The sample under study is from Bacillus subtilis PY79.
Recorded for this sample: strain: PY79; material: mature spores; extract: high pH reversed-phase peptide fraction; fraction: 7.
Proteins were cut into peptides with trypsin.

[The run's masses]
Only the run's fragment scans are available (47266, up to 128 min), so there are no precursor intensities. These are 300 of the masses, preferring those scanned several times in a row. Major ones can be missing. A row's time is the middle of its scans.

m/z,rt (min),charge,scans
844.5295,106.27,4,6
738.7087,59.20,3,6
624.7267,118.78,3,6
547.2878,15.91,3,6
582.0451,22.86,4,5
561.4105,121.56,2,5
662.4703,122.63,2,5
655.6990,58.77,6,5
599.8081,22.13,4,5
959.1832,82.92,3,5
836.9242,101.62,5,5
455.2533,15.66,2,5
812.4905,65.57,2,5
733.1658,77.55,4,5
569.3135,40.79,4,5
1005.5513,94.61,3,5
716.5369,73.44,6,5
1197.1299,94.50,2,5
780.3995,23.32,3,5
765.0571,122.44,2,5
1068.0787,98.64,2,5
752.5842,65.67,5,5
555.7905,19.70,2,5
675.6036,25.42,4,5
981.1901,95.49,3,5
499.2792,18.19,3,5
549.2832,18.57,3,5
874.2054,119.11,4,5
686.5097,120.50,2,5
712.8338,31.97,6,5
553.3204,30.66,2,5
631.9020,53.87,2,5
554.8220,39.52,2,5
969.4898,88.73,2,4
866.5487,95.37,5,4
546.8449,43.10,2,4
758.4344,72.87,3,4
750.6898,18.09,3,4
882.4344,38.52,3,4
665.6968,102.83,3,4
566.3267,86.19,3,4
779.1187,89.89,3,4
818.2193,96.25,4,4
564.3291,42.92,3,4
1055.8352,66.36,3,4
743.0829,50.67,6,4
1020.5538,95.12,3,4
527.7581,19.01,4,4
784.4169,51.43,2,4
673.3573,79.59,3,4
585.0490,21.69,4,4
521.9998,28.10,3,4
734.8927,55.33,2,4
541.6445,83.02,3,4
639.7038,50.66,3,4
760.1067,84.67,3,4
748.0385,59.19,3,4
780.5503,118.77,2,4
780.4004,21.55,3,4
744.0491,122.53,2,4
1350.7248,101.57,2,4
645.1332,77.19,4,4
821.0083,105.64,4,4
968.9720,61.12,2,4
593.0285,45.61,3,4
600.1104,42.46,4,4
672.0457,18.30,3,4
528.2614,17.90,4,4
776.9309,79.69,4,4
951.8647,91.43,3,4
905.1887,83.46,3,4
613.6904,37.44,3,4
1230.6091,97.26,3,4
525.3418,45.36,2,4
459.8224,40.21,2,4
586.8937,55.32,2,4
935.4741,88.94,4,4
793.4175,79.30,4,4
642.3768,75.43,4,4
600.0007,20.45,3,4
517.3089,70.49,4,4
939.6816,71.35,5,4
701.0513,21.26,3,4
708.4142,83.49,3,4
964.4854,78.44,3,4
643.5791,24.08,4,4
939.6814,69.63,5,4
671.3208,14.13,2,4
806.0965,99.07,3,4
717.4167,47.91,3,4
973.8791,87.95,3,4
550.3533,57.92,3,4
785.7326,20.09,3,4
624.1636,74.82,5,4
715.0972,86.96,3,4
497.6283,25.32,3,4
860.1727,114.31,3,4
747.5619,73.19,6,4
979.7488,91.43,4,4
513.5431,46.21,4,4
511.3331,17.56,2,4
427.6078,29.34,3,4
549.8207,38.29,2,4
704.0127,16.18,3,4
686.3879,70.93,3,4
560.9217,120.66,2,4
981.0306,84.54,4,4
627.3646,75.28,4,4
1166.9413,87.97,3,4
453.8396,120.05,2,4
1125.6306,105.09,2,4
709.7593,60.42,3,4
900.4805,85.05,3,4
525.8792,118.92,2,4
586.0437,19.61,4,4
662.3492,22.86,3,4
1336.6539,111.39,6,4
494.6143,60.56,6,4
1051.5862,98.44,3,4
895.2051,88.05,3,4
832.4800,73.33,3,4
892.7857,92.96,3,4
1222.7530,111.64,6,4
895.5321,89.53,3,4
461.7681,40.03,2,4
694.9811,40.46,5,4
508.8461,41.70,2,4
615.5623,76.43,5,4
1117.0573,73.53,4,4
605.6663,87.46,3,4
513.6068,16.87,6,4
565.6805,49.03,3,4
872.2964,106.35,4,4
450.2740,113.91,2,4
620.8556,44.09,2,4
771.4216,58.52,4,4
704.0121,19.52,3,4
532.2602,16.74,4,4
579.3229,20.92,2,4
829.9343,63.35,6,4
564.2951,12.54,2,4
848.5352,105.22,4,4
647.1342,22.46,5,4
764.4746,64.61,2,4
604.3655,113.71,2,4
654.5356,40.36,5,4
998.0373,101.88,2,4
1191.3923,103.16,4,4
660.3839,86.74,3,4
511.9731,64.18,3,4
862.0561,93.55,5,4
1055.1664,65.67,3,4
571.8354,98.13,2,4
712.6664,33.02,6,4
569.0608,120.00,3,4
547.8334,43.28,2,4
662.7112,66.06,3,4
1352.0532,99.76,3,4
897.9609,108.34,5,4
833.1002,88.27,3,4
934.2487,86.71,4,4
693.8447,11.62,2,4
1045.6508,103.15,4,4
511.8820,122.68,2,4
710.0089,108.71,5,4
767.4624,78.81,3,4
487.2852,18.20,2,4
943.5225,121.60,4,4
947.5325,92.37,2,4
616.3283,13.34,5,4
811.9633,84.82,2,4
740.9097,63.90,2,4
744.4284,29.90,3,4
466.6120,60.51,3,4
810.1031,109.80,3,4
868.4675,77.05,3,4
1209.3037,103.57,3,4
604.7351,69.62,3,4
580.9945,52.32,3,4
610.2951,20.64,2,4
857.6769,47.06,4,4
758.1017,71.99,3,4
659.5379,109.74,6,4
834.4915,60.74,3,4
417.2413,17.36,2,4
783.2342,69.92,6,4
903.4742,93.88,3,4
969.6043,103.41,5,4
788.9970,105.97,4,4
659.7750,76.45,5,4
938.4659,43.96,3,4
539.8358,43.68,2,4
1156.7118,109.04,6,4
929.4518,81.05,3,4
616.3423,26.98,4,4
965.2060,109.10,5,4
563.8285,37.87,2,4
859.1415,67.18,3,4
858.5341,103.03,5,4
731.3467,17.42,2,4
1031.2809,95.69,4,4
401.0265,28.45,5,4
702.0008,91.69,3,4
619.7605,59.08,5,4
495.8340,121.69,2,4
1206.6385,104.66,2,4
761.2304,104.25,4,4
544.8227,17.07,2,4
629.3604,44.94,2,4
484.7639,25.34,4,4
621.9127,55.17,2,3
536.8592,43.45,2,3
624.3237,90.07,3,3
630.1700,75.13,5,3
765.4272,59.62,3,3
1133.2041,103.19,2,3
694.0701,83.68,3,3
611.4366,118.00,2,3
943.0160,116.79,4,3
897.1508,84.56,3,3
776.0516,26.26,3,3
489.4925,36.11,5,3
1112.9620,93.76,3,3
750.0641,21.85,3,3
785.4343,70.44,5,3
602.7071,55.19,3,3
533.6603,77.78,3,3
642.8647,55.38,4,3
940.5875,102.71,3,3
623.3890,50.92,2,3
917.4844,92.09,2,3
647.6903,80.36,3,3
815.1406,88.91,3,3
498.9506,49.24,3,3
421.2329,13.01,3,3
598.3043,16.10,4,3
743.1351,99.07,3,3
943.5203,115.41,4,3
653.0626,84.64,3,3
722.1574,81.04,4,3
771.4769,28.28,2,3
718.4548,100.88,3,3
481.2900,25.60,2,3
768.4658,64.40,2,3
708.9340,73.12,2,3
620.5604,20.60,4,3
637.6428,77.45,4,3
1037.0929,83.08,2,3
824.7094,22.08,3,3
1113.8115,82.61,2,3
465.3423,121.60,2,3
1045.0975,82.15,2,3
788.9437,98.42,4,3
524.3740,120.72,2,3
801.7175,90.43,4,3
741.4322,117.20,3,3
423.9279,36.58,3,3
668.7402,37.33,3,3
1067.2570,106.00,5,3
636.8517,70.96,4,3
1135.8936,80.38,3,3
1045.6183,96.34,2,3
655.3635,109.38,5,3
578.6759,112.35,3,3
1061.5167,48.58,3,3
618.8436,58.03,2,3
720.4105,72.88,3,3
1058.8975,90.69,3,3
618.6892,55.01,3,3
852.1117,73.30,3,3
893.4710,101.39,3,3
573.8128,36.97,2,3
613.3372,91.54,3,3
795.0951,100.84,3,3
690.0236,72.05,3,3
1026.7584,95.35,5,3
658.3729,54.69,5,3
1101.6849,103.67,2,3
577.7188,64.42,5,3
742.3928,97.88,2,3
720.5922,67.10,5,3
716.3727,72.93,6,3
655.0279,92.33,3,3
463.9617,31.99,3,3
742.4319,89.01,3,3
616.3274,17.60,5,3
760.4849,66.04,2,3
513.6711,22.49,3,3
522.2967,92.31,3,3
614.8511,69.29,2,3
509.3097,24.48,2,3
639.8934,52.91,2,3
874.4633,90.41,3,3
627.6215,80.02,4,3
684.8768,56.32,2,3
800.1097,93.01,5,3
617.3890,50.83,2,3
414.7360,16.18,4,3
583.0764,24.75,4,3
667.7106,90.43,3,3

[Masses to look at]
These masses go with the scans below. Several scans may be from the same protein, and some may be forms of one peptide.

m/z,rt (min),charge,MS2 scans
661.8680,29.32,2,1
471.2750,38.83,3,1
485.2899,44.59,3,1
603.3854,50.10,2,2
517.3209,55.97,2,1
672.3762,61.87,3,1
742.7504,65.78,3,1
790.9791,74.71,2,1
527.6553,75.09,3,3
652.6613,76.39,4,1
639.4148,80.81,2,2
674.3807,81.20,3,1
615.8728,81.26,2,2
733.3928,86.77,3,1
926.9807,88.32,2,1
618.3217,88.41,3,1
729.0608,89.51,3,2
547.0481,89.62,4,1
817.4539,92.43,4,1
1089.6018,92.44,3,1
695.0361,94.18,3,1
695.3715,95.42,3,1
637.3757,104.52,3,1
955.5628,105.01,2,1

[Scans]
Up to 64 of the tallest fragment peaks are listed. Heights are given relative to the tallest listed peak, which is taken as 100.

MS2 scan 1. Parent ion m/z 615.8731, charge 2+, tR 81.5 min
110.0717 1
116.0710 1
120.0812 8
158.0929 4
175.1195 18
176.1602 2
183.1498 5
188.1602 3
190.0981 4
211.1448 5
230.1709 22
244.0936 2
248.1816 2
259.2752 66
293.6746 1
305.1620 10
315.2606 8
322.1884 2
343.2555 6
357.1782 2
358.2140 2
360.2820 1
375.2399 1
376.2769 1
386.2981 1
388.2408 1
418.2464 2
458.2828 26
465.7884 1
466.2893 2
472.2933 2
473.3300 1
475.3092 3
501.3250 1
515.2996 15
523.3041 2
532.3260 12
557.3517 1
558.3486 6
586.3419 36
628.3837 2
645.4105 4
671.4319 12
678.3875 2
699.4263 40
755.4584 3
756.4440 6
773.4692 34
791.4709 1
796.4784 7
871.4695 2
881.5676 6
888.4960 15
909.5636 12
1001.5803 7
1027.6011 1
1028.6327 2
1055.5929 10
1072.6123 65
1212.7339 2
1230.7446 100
Putative IDs:
1. [+229.1629]-IDQLPLFR [99%]
Peak labels: 1230.74 parent; 699.43 b4; 586.34 b3; 773.47 y6; 458.28 b2; 230.17 intact tag; 175.12 y1; 888.50 y7; 515.30 y4-17; 532.33 y4; 671.43 a4; 909.56 b6; 305.16 y2-17; 315.26 a1; 120.08 immonium F; 796.48 b5; 558.35 a3; 343.26 b1; 881.57 a6; 756.44 y6-17; 211.14 int LP; 183.15 int LP-28; 645.41 y5; 158.09 y1-17; 244.09 int DQ; 322.19 y2; 358.21 int PLF; 871.47 y7-17; 357.18 int DQL; 418.25 y3-17; 628.38 y5-17

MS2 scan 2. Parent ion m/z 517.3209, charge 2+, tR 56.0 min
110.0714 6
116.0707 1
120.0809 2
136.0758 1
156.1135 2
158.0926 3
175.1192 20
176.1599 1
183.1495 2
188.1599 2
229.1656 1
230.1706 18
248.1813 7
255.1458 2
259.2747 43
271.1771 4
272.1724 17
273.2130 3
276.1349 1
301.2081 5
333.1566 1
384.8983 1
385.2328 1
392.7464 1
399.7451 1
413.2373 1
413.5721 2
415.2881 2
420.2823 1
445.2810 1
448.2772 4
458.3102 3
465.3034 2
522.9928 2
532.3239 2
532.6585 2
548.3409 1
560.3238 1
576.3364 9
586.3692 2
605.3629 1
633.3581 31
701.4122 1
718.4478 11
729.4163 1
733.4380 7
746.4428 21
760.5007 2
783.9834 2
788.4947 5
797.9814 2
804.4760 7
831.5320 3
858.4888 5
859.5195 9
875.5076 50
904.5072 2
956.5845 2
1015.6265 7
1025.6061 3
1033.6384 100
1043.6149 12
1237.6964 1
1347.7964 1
Putative IDs:
1. [+229.1629]-AFQGLIR [95%]
Peak labels: 1033.64 parent; 633.36 b4; 746.44 b5; 175.12 y1; 230.17 intact tag; 718.45 a5; 576.34 b3; 859.52 b6; 733.44 y6; 301.21 b1; 448.28 b2; 271.18 y2-17; 831.53 a6; 158.09 y1-17; 273.21 a1; 458.31 y4; 586.37 y5; 120.08 immonium F; 605.36 a4; 420.28 a2; 333.16 int FQG; 548.34 a3; 729.42 b5-17

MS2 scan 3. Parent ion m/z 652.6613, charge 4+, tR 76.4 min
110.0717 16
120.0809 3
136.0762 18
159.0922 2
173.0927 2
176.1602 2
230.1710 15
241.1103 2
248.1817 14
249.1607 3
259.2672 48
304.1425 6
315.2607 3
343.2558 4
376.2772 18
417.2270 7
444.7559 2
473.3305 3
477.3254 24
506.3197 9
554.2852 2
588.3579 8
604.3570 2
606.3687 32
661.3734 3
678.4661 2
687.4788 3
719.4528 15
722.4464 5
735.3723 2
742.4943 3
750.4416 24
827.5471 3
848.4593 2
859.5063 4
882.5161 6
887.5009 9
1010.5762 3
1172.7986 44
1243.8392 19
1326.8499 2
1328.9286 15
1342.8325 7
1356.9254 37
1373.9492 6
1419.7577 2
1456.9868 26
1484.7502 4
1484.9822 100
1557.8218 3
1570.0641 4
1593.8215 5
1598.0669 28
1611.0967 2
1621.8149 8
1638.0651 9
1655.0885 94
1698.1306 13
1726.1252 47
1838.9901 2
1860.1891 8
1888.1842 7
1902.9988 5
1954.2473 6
Putative IDs:
1. [+229.1629]-K[+229.1629]K[+229.1629]LDALQLGAYIETK[+229.1629] [99%]
Peak labels: 1484.98 b7; 1655.09 b9; 1726.13 b10; 1172.80 b4; 1356.93 b6; 606.37 y3; 1598.07 b8; 1456.99 a7; 477.33 y2; 1243.84 b5; 136.08 immonium Y; 376.28 y1; 230.17 intact tag; 719.45 y4; 1328.93 a6; 1698.13 a10; 1638.07 b9-17; 588.36 y3-18; 882.52 y5; 1570.06 a8; 1010.58 y7

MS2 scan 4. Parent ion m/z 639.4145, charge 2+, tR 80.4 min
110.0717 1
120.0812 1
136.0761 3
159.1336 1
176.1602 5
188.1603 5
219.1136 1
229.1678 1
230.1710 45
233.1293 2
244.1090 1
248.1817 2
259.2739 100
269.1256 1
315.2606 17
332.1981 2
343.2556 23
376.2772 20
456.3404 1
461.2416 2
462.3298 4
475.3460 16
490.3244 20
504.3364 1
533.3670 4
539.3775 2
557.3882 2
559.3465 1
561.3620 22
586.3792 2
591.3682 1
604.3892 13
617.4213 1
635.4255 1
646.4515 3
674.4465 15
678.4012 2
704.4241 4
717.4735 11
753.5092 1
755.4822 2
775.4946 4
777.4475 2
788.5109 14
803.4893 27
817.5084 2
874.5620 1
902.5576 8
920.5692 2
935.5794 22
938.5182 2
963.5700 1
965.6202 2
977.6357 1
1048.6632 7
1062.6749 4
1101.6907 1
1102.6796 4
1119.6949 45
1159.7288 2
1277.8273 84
Putative IDs:
1. [+229.1629]-LFALEVK[+229.1629] [99%]
Peak labels: 1277.83 parent; 230.17 intact tag; 803.49 b5; 343.26 b1; 935.58 y6; 561.36 b3; 376.28 y1; 490.32 b2; 315.26 a1; 475.35 y2; 674.45 b4; 788.51 y5; 604.39 y3; 717.47 y4; 902.56 b6; 462.33 a2; 775.49 a5; 533.37 a3; 646.45 a4; 586.38 y3-18; 332.20 int FAL; 461.24 int FALE; 120.08 immonium F; 874.56 a6; 219.11 int FA
Apparently also in the isolation window: [+229.1629]-LLTM[+15.9949]LYPYSTGGK[+229.1629], 3+, precursor 640.03. Ions: 456.34 b2; 557.39 b3; 591.37 y4; 678.40 y5; 704.42 b4; 817.51 b5; 938.52 y7

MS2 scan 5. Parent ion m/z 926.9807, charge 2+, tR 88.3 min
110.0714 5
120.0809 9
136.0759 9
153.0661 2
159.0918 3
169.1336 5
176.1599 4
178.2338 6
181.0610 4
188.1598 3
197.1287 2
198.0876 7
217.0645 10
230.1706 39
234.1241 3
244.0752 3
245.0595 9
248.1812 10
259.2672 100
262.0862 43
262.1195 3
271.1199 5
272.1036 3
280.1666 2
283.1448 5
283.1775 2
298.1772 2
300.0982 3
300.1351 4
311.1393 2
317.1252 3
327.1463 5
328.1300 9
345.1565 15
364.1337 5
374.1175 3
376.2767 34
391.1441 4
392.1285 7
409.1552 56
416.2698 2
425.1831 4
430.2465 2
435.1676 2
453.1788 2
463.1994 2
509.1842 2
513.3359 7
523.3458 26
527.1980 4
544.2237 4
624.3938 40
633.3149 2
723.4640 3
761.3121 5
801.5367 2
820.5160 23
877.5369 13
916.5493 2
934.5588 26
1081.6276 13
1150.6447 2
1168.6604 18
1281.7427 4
Putative IDs:
1. M[+15.9949]NFYLSFGGPVTFK[+229.1629] [99%]
Peak labels: 409.16 b3; 262.09 b2; 624.39 y3; 230.17 intact tag; 376.28 y1; 934.56 y7; 523.35 y2; 820.52 y5; 1168.66 y9; 345.16 b3-64; 877.54 y6; 1081.63 y8; 136.08 immonium Y; 245.06 b2-17; 120.08 immonium F; 198.09 b2-64; 392.13 b3-17; 283.14 int FY-28; 169.13 int PV-28; 391.14 b3-18; 425.18 int NFY; 1281.74 y10; 244.08 b2-18; 234.12 int NF-28; 723.46 y4; 262.12 int NF; 280.17 int PVT-18; 298.18 int PVT; 916.55 y7-18; 1150.64 y9-18; 197.13 int PV; 311.14 int FY

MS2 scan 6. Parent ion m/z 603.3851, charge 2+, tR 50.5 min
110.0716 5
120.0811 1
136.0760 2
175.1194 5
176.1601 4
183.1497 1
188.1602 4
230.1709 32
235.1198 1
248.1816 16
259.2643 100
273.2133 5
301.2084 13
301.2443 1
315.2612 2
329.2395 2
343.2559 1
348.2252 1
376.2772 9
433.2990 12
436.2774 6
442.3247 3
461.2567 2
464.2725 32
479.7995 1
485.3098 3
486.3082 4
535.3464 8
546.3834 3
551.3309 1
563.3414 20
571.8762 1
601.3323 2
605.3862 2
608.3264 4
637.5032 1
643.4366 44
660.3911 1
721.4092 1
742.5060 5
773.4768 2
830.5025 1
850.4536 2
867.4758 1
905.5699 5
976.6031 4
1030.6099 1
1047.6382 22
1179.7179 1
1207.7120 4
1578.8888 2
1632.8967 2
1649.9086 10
Putative IDs:
1. [+229.1629]-AYVPIGK[+229.1629] [99%]
Peak labels: 643.44 y4; 230.17 intact tag; 464.27 b2; 563.34 b3; 301.21 b1; 433.30 y2; 376.28 y1; 535.35 a3; 436.28 a2; 273.21 a1; 905.57 y6; 742.51 y5; 546.38 y3; 136.08 immonium Y; 773.48 b5; 660.39 b4; 830.50 b6

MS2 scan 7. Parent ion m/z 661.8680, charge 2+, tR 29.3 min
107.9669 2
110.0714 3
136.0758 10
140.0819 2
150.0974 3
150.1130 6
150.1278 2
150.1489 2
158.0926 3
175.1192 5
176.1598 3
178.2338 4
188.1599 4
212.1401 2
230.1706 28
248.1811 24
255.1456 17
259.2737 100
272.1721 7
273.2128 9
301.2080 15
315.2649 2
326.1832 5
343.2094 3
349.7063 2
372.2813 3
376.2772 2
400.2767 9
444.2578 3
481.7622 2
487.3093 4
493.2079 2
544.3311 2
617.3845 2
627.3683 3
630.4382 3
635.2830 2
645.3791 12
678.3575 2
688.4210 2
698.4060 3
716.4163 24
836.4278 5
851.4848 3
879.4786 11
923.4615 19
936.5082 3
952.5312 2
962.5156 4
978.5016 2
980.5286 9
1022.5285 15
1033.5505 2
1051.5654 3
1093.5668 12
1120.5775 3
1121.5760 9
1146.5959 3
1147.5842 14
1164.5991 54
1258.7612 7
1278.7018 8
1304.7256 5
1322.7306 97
Putative IDs:
1. [+229.1629]-AVSGTAYTAPR [99%]
Peak labels: 1322.73 parent; 230.17 intact tag; 716.42 b6; 923.46 y9; 255.15 y2-17; 1022.53 y10; 301.21 b1; 645.38 b5; 879.48 b7; 136.08 immonium Y; 980.53 b8; 400.28 b2; 273.21 a1; 272.17 y2; 175.12 y1; 836.43 y8; 326.18 y3-17; 962.52 b8-18; 487.31 b3; 627.37 b5-18; 372.28 a2; 1051.57 b9; 444.26 y4; 158.09 y1-17; 343.21 y3; 851.48 a7; 698.41 b6-18; 544.33 b4; 617.38 a5; 1033.55 b9-18; 678.36 y6; 688.42 a6; 952.53 a8

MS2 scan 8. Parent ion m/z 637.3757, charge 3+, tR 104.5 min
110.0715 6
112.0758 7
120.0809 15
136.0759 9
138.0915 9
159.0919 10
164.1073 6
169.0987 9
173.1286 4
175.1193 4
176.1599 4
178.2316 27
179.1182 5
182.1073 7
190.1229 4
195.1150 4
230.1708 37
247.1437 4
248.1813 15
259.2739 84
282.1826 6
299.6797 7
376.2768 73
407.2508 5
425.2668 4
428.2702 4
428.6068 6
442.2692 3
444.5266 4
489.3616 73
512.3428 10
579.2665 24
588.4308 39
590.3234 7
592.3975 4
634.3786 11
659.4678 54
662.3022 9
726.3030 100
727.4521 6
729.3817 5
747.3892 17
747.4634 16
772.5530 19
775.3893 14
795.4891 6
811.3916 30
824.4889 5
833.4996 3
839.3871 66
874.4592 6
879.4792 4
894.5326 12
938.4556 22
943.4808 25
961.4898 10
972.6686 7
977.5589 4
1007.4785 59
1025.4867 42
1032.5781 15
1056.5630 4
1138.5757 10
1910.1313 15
Putative IDs:
1. [+229.1629]-SM[+15.9949]DM[+15.9949]IVSILAVLK[+229.1629] [99%]
Peak labels: 726.30 b4; 376.28 y1; 489.36 y2; 839.39 b5; 1007.48 b7-18; 659.47 y4; 1025.49 b7; 588.43 y3; 230.17 intact tag; 811.39 a5; 579.27 b3; 938.46 b6; 772.55 y5; 775.39 b5-64; 1138.58 b8; 961.49 b7-64; 662.30 b4-64; 972.67 y7; 874.46 b6-64

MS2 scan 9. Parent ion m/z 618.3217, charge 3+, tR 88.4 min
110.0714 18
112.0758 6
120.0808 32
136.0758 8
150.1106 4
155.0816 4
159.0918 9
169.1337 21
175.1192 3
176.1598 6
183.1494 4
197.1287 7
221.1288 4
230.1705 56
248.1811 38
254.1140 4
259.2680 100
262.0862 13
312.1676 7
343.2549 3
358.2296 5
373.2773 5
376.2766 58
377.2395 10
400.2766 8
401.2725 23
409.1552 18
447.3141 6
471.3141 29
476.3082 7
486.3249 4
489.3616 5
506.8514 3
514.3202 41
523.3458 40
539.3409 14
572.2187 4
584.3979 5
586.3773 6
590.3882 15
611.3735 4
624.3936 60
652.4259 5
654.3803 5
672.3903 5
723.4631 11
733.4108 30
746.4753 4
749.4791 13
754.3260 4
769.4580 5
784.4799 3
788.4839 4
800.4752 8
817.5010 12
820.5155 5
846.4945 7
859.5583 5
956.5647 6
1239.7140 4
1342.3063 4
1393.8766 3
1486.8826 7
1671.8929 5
The same neutral mass as scan 5, in a different charge state and at about the same time. Recurring here: scan 5's b2, b3, y1, y2, y3, y4 and y5.
Putative IDs:
1. M[+15.9949]NFYLSFGGPVTFK[+229.1629] [99%]
Peak labels: 624.39 y3; 376.28 y1; 230.17 intact tag; 523.35 y2; 120.08 immonium F; 409.16 b3; 262.09 b2; 723.46 y4; 136.08 immonium Y; 820.52 y5; 754.33 b6-18; 572.22 b4

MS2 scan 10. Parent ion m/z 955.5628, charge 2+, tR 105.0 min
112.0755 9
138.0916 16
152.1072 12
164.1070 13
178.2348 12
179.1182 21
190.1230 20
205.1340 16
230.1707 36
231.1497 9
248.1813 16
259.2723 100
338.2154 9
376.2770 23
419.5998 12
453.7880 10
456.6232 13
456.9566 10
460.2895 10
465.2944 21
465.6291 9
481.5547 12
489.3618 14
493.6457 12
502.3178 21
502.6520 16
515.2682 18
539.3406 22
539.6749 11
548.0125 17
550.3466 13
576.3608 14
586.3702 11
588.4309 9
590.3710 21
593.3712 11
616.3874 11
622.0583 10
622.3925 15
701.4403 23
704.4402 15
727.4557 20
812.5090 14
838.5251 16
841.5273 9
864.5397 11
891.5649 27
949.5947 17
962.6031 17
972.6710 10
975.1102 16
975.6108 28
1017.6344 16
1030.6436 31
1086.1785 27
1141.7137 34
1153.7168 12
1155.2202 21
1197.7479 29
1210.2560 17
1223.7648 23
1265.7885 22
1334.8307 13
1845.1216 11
The same neutral mass as scan 8, at another charge and at about the same time. The peaks in common include scan 8's y1, y2, y3 and y7.
Putative IDs:
1. [+229.1629]-SM[+15.9949]DM[+15.9949]IVSILAVLK[+229.1629] [90%]
Peak labels: 230.17 intact tag; 376.28 y1; 515.27 b3-64; 489.36 y2; 972.67 y7; 588.43 y3

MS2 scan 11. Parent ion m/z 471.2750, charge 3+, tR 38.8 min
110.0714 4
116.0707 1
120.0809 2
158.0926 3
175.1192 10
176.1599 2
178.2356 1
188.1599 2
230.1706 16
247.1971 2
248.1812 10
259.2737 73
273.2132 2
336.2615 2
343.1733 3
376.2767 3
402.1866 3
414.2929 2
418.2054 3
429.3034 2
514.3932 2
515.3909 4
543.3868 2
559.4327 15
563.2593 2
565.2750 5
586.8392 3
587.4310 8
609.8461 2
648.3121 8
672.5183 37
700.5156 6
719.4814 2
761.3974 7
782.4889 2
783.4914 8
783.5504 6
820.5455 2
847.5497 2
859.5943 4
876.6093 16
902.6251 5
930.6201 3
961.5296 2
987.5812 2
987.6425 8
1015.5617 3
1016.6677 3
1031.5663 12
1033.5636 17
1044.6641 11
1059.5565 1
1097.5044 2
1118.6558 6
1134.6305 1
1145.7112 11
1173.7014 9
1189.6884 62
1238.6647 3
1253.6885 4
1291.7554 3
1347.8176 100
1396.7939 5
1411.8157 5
Putative IDs:
1. [+229.1629]-K[+229.1629]IM[+15.9949]FGGER [99%]
Peak labels: 672.52 a2; 230.17 intact tag; 559.43 a1; 1044.66 b6-64; 175.12 y1; 1173.70 b7-64; 587.43 b1; 987.64 b5-64; 648.31 y6-64; 761.40 y7-64; 700.52 b2; 783.55 b3-64; 565.28 y5; 1411.82 parent; 158.09 y1-17; 930.62 b4-64; 343.17 y3-18; 418.21 y4; 847.55 b3; 120.08 immonium F

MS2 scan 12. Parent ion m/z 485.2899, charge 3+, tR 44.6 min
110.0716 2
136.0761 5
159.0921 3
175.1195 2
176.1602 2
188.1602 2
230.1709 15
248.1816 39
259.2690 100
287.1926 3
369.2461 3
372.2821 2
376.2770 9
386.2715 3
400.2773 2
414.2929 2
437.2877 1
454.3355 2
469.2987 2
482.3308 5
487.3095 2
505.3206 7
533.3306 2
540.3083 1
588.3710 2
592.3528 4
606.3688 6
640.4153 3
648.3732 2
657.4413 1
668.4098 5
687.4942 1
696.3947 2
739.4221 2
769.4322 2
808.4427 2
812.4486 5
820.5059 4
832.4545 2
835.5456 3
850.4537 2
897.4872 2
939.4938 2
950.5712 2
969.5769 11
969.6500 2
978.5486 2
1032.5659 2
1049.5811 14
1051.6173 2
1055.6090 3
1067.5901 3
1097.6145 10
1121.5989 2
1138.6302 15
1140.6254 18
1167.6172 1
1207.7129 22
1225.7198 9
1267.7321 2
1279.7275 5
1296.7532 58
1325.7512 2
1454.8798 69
Putative IDs:
1. [+229.1629]-RIWYTEK[+229.1629] [90%]
Peak labels: 230.17 intact tag; 376.28 y1; 505.32 y2; 606.37 y3; 482.33 b2-17; 668.41 b3-17; 136.08 immonium Y; 386.27 b1; 159.09 immonium W; 769.43 y4; 487.31 y2-18; 657.44 a3

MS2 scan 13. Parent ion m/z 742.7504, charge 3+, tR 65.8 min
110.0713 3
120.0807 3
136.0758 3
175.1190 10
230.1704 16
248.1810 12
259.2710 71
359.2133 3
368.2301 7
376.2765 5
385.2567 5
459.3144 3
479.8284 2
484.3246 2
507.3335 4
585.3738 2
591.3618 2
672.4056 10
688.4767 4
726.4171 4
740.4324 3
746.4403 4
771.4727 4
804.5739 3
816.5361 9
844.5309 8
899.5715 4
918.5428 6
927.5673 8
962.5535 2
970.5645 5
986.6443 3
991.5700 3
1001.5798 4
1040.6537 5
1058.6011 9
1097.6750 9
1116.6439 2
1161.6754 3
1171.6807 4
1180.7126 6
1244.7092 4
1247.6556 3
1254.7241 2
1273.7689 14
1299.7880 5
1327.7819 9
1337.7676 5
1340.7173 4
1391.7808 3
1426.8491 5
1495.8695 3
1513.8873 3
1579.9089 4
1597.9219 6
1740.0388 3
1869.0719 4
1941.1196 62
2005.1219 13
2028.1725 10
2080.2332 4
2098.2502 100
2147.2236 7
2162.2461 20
Putative IDs:
1. [+229.1629]-EK[+229.1629]QM[+15.9949]LGM[+15.9949]FVSTVPLR [90%]
Peak labels: 230.17 intact tag; 672.41 y6; 175.12 y1; 1097.68 b6-64; 1058.60 y10-64; 816.54 a3; 927.57 b4-64; 844.53 b3; 368.23 y3-17; 918.54 y8; 1040.65 b5-64; 385.26 y3; 688.48 a2; 1244.71 b7-64; 771.47 y7; 1001.58 y9-64; 1171.68 y11-64; 359.21 b1; 991.57 b4; 120.08 immonium F; 1161.68 b6; 1391.78 b8-64; 484.32 y4; 585.37 y5

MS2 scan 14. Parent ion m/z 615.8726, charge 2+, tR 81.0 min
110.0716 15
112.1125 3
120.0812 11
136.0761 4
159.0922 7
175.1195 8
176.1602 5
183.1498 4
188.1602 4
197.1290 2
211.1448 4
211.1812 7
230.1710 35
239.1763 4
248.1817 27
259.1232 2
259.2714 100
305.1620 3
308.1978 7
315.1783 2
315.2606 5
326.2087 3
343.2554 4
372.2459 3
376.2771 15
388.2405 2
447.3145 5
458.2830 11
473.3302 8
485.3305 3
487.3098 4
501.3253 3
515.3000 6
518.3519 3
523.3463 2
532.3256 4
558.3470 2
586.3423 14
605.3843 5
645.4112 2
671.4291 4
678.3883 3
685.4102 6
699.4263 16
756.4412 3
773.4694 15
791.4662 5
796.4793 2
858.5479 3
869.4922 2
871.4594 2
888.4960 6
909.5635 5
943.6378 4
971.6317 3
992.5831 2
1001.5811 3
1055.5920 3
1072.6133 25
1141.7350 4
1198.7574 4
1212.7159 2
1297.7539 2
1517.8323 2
The same precursor as scan 1. Recurring here: scan 1's b4, b5, b6, y1, y4, y5, y6 and y7.
Putative IDs:
1. [+229.1629]-IDQLPLFR [99%]
Peak labels: 230.17 intact tag; 699.43 b4; 773.47 y6; 586.34 b3; 120.08 immonium F; 458.28 b2; 175.12 y1; 888.50 y7; 515.30 y4-17; 909.56 b6; 315.26 a1; 532.33 y4; 343.26 b1; 671.43 a4; 305.16 y2-17; 756.44 y6-17; 796.48 b5; 558.35 a3; 645.41 y5

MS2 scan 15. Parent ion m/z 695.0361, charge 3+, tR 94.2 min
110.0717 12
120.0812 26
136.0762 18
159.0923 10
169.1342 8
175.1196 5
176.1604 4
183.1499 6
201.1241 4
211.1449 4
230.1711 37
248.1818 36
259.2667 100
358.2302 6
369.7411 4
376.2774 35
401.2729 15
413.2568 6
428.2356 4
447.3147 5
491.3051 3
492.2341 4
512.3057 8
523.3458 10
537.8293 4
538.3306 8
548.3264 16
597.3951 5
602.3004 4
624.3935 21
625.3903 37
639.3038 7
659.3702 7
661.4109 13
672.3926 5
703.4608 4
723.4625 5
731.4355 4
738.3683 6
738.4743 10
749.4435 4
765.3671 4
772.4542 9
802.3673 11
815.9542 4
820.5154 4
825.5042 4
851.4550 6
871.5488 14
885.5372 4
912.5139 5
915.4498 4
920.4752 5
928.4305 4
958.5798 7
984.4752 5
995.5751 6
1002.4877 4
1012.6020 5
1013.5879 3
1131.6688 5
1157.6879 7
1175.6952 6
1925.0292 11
Against scan 5, the neutral mass is about 230.14 Da heavier. Recurring here: scan 5's y1, y2, y3, y4 and y5. Shifted by that mass: that scan's b2 to 492.23, b3 to 639.30.
Putative IDs:
1. [+229.1629]-M[+15.9949]N[+0.9840]FYLSFGGPVTFK[+229.1629] [99%]
Peak labels: 230.17 intact tag; 376.28 y1; 120.08 immonium F; 624.39 y3; 136.08 immonium Y; 802.37 b4; 523.35 y2; 639.30 b3; 738.37 b4-64; 851.46 b5-64; 723.46 y4; 984.48 b6-18; 820.52 y5; 915.45 b5; 1002.49 b6; 492.23 b2; 428.24 b2-64

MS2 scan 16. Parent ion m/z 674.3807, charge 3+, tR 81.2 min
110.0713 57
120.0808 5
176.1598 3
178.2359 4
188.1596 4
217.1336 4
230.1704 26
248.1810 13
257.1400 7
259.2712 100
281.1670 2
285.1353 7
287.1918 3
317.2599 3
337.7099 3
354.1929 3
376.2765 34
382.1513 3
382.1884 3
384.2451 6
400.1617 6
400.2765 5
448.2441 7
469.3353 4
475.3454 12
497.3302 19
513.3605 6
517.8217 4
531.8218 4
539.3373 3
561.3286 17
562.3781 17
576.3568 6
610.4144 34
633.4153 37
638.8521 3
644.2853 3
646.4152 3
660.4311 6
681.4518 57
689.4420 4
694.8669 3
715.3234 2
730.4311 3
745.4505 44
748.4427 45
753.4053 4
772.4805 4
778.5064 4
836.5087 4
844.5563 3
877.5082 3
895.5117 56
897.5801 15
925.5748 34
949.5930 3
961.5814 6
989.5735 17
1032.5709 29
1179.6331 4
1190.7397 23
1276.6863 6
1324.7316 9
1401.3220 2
Putative IDs:
1. [+229.1629]-M[+15.9949]ALLAPFHFDASVK[+229.1629] [99%]
Peak labels: 681.45 b5-64; 110.07 immonium H; 895.51 y6; 748.44 y5; 745.45 b5; 633.42 y4; 925.57 b7-64; 610.41 b4-64; 376.28 y1; 1032.57 y7; 230.17 intact tag; 497.33 b3-64; 562.38 y3; 989.57 b7; 561.33 b3; 475.35 y2; 1324.73 b10-64; 257.14 int FH-28; 285.14 int FH; 448.24 b2; 1276.69 y9; 961.58 a7; 384.25 b2-64; 400.16 int HFD; 120.08 immonium F; 1179.63 y8; 778.51 b6-64; 382.19 int PFH; 644.29 int PFHFD; 877.51 y6-18; 638.85 y9(2+); 694.87 b10(2+); 730.43 y5-18; 715.32 int PFHFDA
Apparently also in the isolation window: [+229.1629]-GLIFLAEK[+229.1629], 2+, precursor 674.93. Ions: 400.28 b2; 513.36 b3; 576.36 y3; 660.43 b4; 689.44 y4; 836.51 y5; 844.56 b6; 949.59 y6

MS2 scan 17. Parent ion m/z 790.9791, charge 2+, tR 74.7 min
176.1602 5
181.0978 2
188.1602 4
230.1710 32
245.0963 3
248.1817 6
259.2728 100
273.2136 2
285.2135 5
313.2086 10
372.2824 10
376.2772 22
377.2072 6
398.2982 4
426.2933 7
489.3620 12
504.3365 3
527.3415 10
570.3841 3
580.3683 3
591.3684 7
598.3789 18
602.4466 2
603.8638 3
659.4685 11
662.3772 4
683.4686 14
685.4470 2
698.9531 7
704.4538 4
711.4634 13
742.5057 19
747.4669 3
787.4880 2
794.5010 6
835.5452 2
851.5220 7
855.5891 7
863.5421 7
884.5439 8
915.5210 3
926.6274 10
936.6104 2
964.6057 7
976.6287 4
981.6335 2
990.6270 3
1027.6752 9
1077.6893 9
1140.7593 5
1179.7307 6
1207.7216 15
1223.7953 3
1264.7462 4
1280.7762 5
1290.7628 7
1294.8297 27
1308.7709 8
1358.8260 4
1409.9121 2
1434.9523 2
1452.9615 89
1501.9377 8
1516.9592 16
Putative IDs:
1. [+229.1629]-M[+15.9949]ITAIM[+15.9949]GILK[+229.1629] [90%]
Peak labels: 230.17 intact tag; 376.28 y1; 742.51 y5-64; 598.38 b4-64; 711.46 b5-64; 489.36 y2; 659.47 y4; 926.63 y7-64; 527.34 b3-64; 1027.68 y8-64; 855.59 y6-64; 426.29 b2-64; 377.21 b1; 1140.76 y9-64; 662.38 b4; 915.52 b7-64; 990.63 y7; 602.45 y3

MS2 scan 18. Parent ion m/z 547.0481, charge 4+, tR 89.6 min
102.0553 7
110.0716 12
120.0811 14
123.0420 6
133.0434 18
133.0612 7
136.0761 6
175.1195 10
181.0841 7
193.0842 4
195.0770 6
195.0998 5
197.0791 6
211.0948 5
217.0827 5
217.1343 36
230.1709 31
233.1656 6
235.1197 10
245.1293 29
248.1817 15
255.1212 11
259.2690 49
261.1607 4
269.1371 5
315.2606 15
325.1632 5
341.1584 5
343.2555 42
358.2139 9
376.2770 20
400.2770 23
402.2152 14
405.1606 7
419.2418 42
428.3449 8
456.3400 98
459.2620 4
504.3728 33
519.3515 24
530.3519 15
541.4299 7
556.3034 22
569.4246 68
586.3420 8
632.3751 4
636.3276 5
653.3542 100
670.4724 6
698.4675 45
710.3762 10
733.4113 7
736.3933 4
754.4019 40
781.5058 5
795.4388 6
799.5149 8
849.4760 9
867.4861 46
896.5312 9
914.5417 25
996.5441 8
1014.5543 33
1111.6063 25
Putative IDs:
1. [+229.1629]-LLIETDC[+57.0215]PFLTPHPFR [99%]
Peak labels: 653.35 y5; 456.34 b2; 569.42 b3; 867.49 y7; 698.47 b4; 343.26 b1; 419.24 y3; 754.40 y6; 217.13 int PF-28; 1014.55 y8; 230.17 intact tag; 245.13 int PF; 1111.61 y9; 914.54 b6; 556.30 y4; 133.04 immonium C(cam); 315.26 a1; 120.08 immonium F; 402.22 y3-17; 110.07 immonium H; 235.12 int PH; 175.12 y1; 358.21 int PFL; 849.48 y7-18; 896.53 b6-18; 996.54 y8-18; 428.34 a2; 799.51 b5; 541.43 a3; 102.06 immonium E; 405.16 int C[+57.0215]PF; 233.17 int FL-28; 670.47 a4; 217.08 int TD; 781.51 b5-18; 636.33 y10(2+); 736.39 y6-18; 459.26 int PFLT; 261.16 int FL

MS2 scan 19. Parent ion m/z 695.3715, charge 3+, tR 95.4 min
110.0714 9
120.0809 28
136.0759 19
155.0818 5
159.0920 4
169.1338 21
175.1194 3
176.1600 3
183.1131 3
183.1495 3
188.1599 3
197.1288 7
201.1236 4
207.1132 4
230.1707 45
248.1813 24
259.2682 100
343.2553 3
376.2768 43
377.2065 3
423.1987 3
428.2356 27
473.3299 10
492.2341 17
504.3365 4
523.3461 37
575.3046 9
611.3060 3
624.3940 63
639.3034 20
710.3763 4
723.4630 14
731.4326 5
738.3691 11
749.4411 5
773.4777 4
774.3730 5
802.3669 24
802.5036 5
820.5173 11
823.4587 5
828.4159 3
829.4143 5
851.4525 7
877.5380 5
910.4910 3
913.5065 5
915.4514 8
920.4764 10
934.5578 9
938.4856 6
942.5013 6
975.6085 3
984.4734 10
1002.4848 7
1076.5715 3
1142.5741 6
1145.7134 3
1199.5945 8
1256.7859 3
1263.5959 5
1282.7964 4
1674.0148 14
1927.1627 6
Putative IDs:
1. [+229.1629]-M[+15.9949]N[+0.9840]FYLSFGGPVTFK[+229.1629] isolated at M+1 [90%]
Peak labels: 624.39 y3; 230.17 intact tag; 376.28 y1; 523.35 y2; 120.08 immonium F; 428.24 b2-64; 802.37 b4; 169.13 int PV-28; 639.30 b3; 136.08 immonium Y; 492.23 b2; 723.46 y4; 738.37 b4-64; 820.52 y5; 984.47 b6-18; 575.30 b3-64; 934.56 y7; 1199.59 b9-64; 915.45 b5; 851.45 b5-64; 197.13 int PV; 1002.48 b6; 938.49 b6-64; 1142.57 b8-64; 877.54 y6; 1263.60 b9; 155.08 int GP; 774.37 a4; 802.50 y5-18; 201.12 int LS; 377.21 b1; 183.11 int LS-18; 611.31 a3

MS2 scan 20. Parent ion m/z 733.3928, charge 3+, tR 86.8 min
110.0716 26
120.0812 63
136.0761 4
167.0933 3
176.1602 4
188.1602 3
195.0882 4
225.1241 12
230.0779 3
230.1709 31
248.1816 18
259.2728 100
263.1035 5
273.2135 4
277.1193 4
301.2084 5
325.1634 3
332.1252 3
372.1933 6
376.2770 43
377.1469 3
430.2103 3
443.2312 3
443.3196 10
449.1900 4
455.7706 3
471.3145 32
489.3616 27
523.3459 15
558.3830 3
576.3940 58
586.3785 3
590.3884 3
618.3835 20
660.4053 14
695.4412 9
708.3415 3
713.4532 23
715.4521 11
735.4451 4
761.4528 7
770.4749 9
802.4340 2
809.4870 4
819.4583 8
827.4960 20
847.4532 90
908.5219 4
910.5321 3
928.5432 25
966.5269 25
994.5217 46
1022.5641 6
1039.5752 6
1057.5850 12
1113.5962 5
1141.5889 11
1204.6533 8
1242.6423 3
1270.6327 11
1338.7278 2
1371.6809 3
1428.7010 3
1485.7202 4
Putative IDs:
1. [+229.1629]-AGIFDNFFETGGHSLK[+229.1629] [99%]
Peak labels: 847.45 b6; 120.08 immonium F; 576.39 y3; 994.52 b7; 376.28 y1; 471.31 b3; 230.17 intact tag; 489.36 y2; 110.07 immonium H; 928.54 y7; 966.53 a7; 713.45 y4; 827.50 y6; 618.38 b4; 1057.59 y8; 1141.59 b8; 1270.63 b9; 443.32 a3; 695.44 y4-18; 770.47 y5; 819.46 a6; 1204.65 y9; 1039.58 y8-18; 1113.60 a8; 301.21 b1; 263.10 int FD; 1485.72 b12; 195.09 int GH; 809.49 y6-18; 277.12 int FE; 273.21 a1; 230.08 int DN; 1428.70 b11; 558.38 y3-18; 167.09 int GH-28; 377.15 int FDN; 1242.64 a9; 590.39 a4; 910.53 y7-18; 455.77 y7-18(2+); 1371.68 b10

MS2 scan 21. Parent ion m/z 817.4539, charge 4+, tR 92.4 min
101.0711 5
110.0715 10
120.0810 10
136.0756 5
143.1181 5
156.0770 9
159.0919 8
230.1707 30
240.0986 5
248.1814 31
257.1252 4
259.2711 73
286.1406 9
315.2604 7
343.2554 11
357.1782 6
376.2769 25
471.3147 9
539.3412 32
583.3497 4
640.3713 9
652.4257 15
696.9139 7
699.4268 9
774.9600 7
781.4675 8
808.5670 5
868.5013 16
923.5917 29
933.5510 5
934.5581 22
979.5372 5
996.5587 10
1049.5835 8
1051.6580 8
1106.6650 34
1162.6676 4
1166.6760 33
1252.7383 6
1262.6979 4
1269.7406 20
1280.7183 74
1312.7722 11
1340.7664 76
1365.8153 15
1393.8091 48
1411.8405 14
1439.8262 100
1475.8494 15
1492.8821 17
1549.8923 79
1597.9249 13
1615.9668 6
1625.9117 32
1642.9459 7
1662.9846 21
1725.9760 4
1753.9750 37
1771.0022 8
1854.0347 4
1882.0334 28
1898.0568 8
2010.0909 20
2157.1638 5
Putative IDs:
1. [+229.1629]-IQYK[+229.1629]DYAVWQQQFIQSELYK[+229.1629] isolated at M+1 [99%]
Peak labels: 1439.83 b8; 1340.77 b7; 1753.98 b10; 1106.67 b5; 1625.91 b9; 539.34 y2; 230.17 intact tag; 1882.03 b11; 376.28 y1; 2010.09 b12; 1269.74 b6; 868.50 y5; 652.43 y3; 1411.84 a8; 1597.92 a9; 1312.77 a7; 343.26 b1; 120.08 immonium F; 996.56 y6; 471.31 b2; 159.09 immonium W; 781.47 y4; 315.26 a1; 979.54 y6-17; 136.08 immonium Y; 2157.16 b13; 101.07 immonium Q; 1854.03 a11; 1725.98 a10; 257.13 int QQ

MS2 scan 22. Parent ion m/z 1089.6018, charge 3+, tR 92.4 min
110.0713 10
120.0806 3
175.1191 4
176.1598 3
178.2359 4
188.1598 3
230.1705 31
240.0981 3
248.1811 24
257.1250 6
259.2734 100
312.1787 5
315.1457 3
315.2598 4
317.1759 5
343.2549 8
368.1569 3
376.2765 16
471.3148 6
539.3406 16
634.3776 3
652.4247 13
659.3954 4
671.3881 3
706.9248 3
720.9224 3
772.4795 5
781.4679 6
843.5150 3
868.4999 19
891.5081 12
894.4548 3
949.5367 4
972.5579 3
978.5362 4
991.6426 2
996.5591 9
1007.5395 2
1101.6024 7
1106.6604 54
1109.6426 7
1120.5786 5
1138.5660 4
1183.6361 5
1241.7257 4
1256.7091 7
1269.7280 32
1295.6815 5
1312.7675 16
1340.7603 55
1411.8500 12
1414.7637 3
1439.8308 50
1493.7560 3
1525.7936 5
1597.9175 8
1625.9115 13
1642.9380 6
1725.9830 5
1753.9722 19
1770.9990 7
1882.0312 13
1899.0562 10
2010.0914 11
Putative IDs:
1. [+229.1629]-IQYK[+229.1629]DYAVWQQQFIQSELYK[+229.1629] isolated at M+1 [99%]
Peak labels: 1340.76 b7; 1106.66 b5; 1439.83 b8; 1269.73 b6; 230.17 intact tag; 868.50 y5; 1753.97 b10; 376.28 y1; 539.34 y2; 1312.77 a7; 1882.03 b11; 1625.91 b9; 652.42 y3; 2010.09 b12; 996.56 y6; 1597.92 a9; 343.25 b1; 1109.64 y7; 1256.71 y8; 781.47 y4; 471.31 b2; 257.13 int QQ; 1725.98 a10; 315.26 a1; 1241.73 a6; 315.15 int WQ; 634.38 b3; 120.08 immonium F; 991.64 b4

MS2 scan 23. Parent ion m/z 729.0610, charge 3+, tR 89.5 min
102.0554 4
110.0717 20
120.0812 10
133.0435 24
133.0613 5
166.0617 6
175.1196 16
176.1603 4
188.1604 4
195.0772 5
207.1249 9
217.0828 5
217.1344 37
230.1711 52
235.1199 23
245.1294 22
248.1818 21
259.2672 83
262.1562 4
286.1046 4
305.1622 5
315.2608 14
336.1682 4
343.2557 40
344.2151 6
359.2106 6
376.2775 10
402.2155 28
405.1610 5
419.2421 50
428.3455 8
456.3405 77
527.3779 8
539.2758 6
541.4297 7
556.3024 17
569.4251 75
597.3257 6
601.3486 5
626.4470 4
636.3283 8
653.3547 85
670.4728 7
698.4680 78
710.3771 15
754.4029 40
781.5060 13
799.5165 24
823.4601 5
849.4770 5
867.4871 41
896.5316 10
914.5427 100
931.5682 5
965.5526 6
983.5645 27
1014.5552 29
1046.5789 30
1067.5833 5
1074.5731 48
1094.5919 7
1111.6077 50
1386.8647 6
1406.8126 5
Same neutral mass as scan 18, in a different charge state and at about the same time. Shared peaks include scan 18's y3, y4, y5, y6, y7, y8, y9 and y10(2+).
Putative IDs:
1. [+229.1629]-LLIETDC[+57.0215]PFLTPHPFR [99%]
Peak labels: 914.54 b6; 653.35 y5; 698.47 b4; 456.34 b2; 569.43 b3; 230.17 intact tag; 419.24 y3; 1111.61 y9; 1074.57 b7; 867.49 y7; 754.40 y6; 343.26 b1; 217.13 int PF-28; 1046.58 a7; 1014.56 y8; 402.22 y3-17; 133.04 immonium C(cam); 799.52 b5; 235.12 int PH; 245.13 int PF; 110.07 immonium H; 556.30 y4; 175.12 y1; 315.26 a1; 781.51 b5-18; 120.08 immonium F; 896.53 b6-18; 207.12 int PH-28; 636.33 y10(2+); 428.35 a2; 1094.59 y9-17; 670.47 a4; 541.43 a3; 539.28 y4-17; 217.08 int TD; 849.48 y7-18; 405.16 int C[+57.0215]PF; 305.16 y2-17; 336.17 int TPH; 102.06 immonium E

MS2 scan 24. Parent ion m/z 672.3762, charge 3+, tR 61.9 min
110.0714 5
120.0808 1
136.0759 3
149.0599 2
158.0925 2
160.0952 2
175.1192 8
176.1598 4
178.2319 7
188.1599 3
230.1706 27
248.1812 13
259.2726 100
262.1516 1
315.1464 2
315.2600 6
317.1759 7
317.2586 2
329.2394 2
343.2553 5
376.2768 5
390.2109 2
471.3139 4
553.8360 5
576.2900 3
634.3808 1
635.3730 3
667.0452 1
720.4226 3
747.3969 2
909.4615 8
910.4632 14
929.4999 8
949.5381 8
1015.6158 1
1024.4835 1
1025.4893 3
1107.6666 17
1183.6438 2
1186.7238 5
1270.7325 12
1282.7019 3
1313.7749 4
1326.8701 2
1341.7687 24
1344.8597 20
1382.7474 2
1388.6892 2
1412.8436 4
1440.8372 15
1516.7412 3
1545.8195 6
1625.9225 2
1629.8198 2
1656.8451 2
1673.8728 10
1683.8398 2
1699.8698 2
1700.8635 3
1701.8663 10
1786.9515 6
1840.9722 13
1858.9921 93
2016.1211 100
Putative IDs:
1. [+229.1629]-LQYK[+229.1629]DYAVWQSR [90%]
Peak labels: 230.17 intact tag; 175.12 y1; 909.46 y7; 315.26 a1; 553.84 b5(2+); 343.26 b1; 471.31 b2; 136.08 immonium Y; 720.42 b8(2+); 635.37 b6(2+); 576.29 y4; 158.09 y1-17; 1625.92 b9; 390.21 y3; 262.15 y2; 634.38 b3; 1024.48 y8

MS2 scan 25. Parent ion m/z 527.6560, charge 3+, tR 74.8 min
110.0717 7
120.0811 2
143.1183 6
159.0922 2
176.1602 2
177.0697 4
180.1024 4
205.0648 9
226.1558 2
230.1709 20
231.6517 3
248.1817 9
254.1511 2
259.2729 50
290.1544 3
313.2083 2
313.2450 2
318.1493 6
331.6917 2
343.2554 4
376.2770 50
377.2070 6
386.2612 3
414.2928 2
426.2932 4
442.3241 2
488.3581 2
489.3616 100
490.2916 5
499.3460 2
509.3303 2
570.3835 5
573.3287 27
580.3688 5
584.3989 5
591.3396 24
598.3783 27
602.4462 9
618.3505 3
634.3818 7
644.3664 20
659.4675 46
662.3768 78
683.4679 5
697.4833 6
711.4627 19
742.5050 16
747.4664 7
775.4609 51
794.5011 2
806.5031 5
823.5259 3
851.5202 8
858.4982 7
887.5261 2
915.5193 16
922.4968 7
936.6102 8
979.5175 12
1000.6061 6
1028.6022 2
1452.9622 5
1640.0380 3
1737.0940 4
The same neutral mass as scan 17, in a different charge state and at about the same time. Shared peaks include that scan's b1, b4, y1, y2, y3 and y4.
Putative IDs:
1. [+229.1629]-M[+15.9949]ITAIM[+15.9949]GILK[+229.1629] [99%]
Peak labels: 489.36 y2; 662.38 b4; 775.46 b5; 376.28 y1; 659.47 y4; 573.33 b3-18; 598.38 b4-64; 591.34 b3; 644.37 b4-18; 230.17 intact tag; 711.46 b5-64; 915.52 b7-64; 742.51 y5-64; 979.52 b7; 602.45 y3; 205.06 int M[+15.9949]G; 922.50 b6; 747.47 a5; 634.38 a4; 858.50 b6-64; 377.21 b1; 318.15 int IM[+15.9949]G; 490.29 b2; 806.50 y5; 426.29 b2-64; 177.07 int M[+15.9949]G-28; 1028.60 b8-64

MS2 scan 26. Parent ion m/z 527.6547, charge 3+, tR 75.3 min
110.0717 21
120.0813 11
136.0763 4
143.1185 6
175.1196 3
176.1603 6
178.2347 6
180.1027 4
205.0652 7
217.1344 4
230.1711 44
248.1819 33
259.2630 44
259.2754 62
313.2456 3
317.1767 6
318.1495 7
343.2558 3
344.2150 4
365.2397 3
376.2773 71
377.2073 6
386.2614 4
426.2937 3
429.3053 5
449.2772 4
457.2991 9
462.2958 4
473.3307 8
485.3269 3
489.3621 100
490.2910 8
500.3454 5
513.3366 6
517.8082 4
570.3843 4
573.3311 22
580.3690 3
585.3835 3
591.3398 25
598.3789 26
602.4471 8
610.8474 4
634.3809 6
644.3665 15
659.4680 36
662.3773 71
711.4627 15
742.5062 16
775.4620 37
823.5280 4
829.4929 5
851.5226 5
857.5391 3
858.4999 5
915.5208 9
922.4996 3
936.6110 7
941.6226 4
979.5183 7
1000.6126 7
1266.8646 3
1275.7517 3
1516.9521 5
Same neutral mass as scan 17, at another charge. Shared peaks include scan 17's b1, b4, y1, y2, y3 and y4.
Putative IDs:
1. [+229.1629]-M[+15.9949]ITAIM[+15.9949]GILK[+229.1629] [99%]
Peak labels: 489.36 y2; 376.28 y1; 662.38 b4; 230.17 intact tag; 775.46 b5; 659.47 y4; 598.38 b4-64; 591.34 b3; 573.33 b3-18; 742.51 y5-64; 711.46 b5-64; 644.37 b4-18; 915.52 b7-64; 490.29 b2; 602.45 y3; 979.52 b7; 205.07 int M[+15.9949]G; 318.15 int IM[+15.9949]G; 377.21 b1; 634.38 a4; 858.50 b6-64; 462.30 a2; 922.50 b6; 426.29 b2-64

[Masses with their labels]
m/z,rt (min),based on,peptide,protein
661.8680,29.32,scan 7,[+229.1629]-AVSGTAYTAPR,srfAA
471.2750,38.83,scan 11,[+229.1629]-K[+229.1629]IM[+15.9949]FGGER,srfAA
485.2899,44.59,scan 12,[+229.1629]-RIWYTEK[+229.1629],srfAA
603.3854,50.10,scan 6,[+229.1629]-AYVPIGK[+229.1629],srfAA (or a close relative)
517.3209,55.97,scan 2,[+229.1629]-AFQGLIR,srfAA (or a close relative)
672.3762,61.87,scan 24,[+229.1629]-LQYK[+229.1629]DYAVWQSR,srfAA
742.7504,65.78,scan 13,[+229.1629]-EK[+229.1629]QM[+15.9949]LGM[+15.9949]FVSTVPLR,srfAA
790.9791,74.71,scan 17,[+229.1629]-M[+15.9949]ITAIM[+15.9949]GILK[+229.1629],srfAA
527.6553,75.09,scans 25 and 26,[+229.1629]-M[+15.9949]ITAIM[+15.9949]GILK[+229.1629],srfAA
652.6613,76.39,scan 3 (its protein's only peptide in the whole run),[+229.1629]-K[+229.1629]K[+229.1629]LDALQLGAYIETK[+229.1629],bceR (rests on one peptide)
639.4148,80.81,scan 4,[+229.1629]-LFALEVK[+229.1629],srfAA
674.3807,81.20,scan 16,[+229.1629]-M[+15.9949]ALLAPFHFDASVK[+229.1629],srfAA
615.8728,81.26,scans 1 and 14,[+229.1629]-IDQLPLFR,srfAA
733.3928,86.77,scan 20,[+229.1629]-AGIFDNFFETGGHSLK[+229.1629],srfAA
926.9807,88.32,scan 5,M[+15.9949]NFYLSFGGPVTFK[+229.1629],yabD
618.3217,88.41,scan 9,M[+15.9949]NFYLSFGGPVTFK[+229.1629],yabD
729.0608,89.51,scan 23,[+229.1629]-LLIETDC[+57.0215]PFLTPHPFR,yabD
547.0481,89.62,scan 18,[+229.1629]-LLIETDC[+57.0215]PFLTPHPFR,yabD
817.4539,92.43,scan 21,[+229.1629]-IQYK[+229.1629]DYAVWQQQFIQSELYK[+229.1629] isolated at M+1,srfAA
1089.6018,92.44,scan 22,[+229.1629]-IQYK[+229.1629]DYAVWQQQFIQSELYK[+229.1629] isolated at M+1,srfAA
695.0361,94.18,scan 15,[+229.1629]-M[+15.9949]N[+0.9840]FYLSFGGPVTFK[+229.1629],yabD
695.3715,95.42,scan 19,[+229.1629]-M[+15.9949]N[+0.9840]FYLSFGGPVTFK[+229.1629] isolated at M+1,yabD
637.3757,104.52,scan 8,[+229.1629]-SM[+15.9949]DM[+15.9949]IVSILAVLK[+229.1629],srfAA
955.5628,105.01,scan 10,[+229.1629]-SM[+15.9949]DM[+15.9949]IVSILAVLK[+229.1629],srfAA

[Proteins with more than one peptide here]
- Scans 1, 2, 4, 6, 7, 8, 10, 11, 12, 13, 14, 16, 17, 20, 21, 22, 24, 25 and 26: 14 peptides of Surfactin synthase subunit 1 (srfAA, P27206). These scans cover residues 14-20, 285-299, 524-533, 645-658, 775-781, 956-973, 993-1008, 1104-1110, 1216-1227, 1565-1577, 1765-1772, 2200-2207 and 2255-2274 of its 3587 residues. 2 of the peptides could also come from a close relative.
- Scans 5, 9, 15, 18, 19 and 23: 2 peptides of Uncharacterized metal-dependent hydrolase YabD (yabD, P37545). These scans cover residues 168-181 and 198-213 of its 255 residues.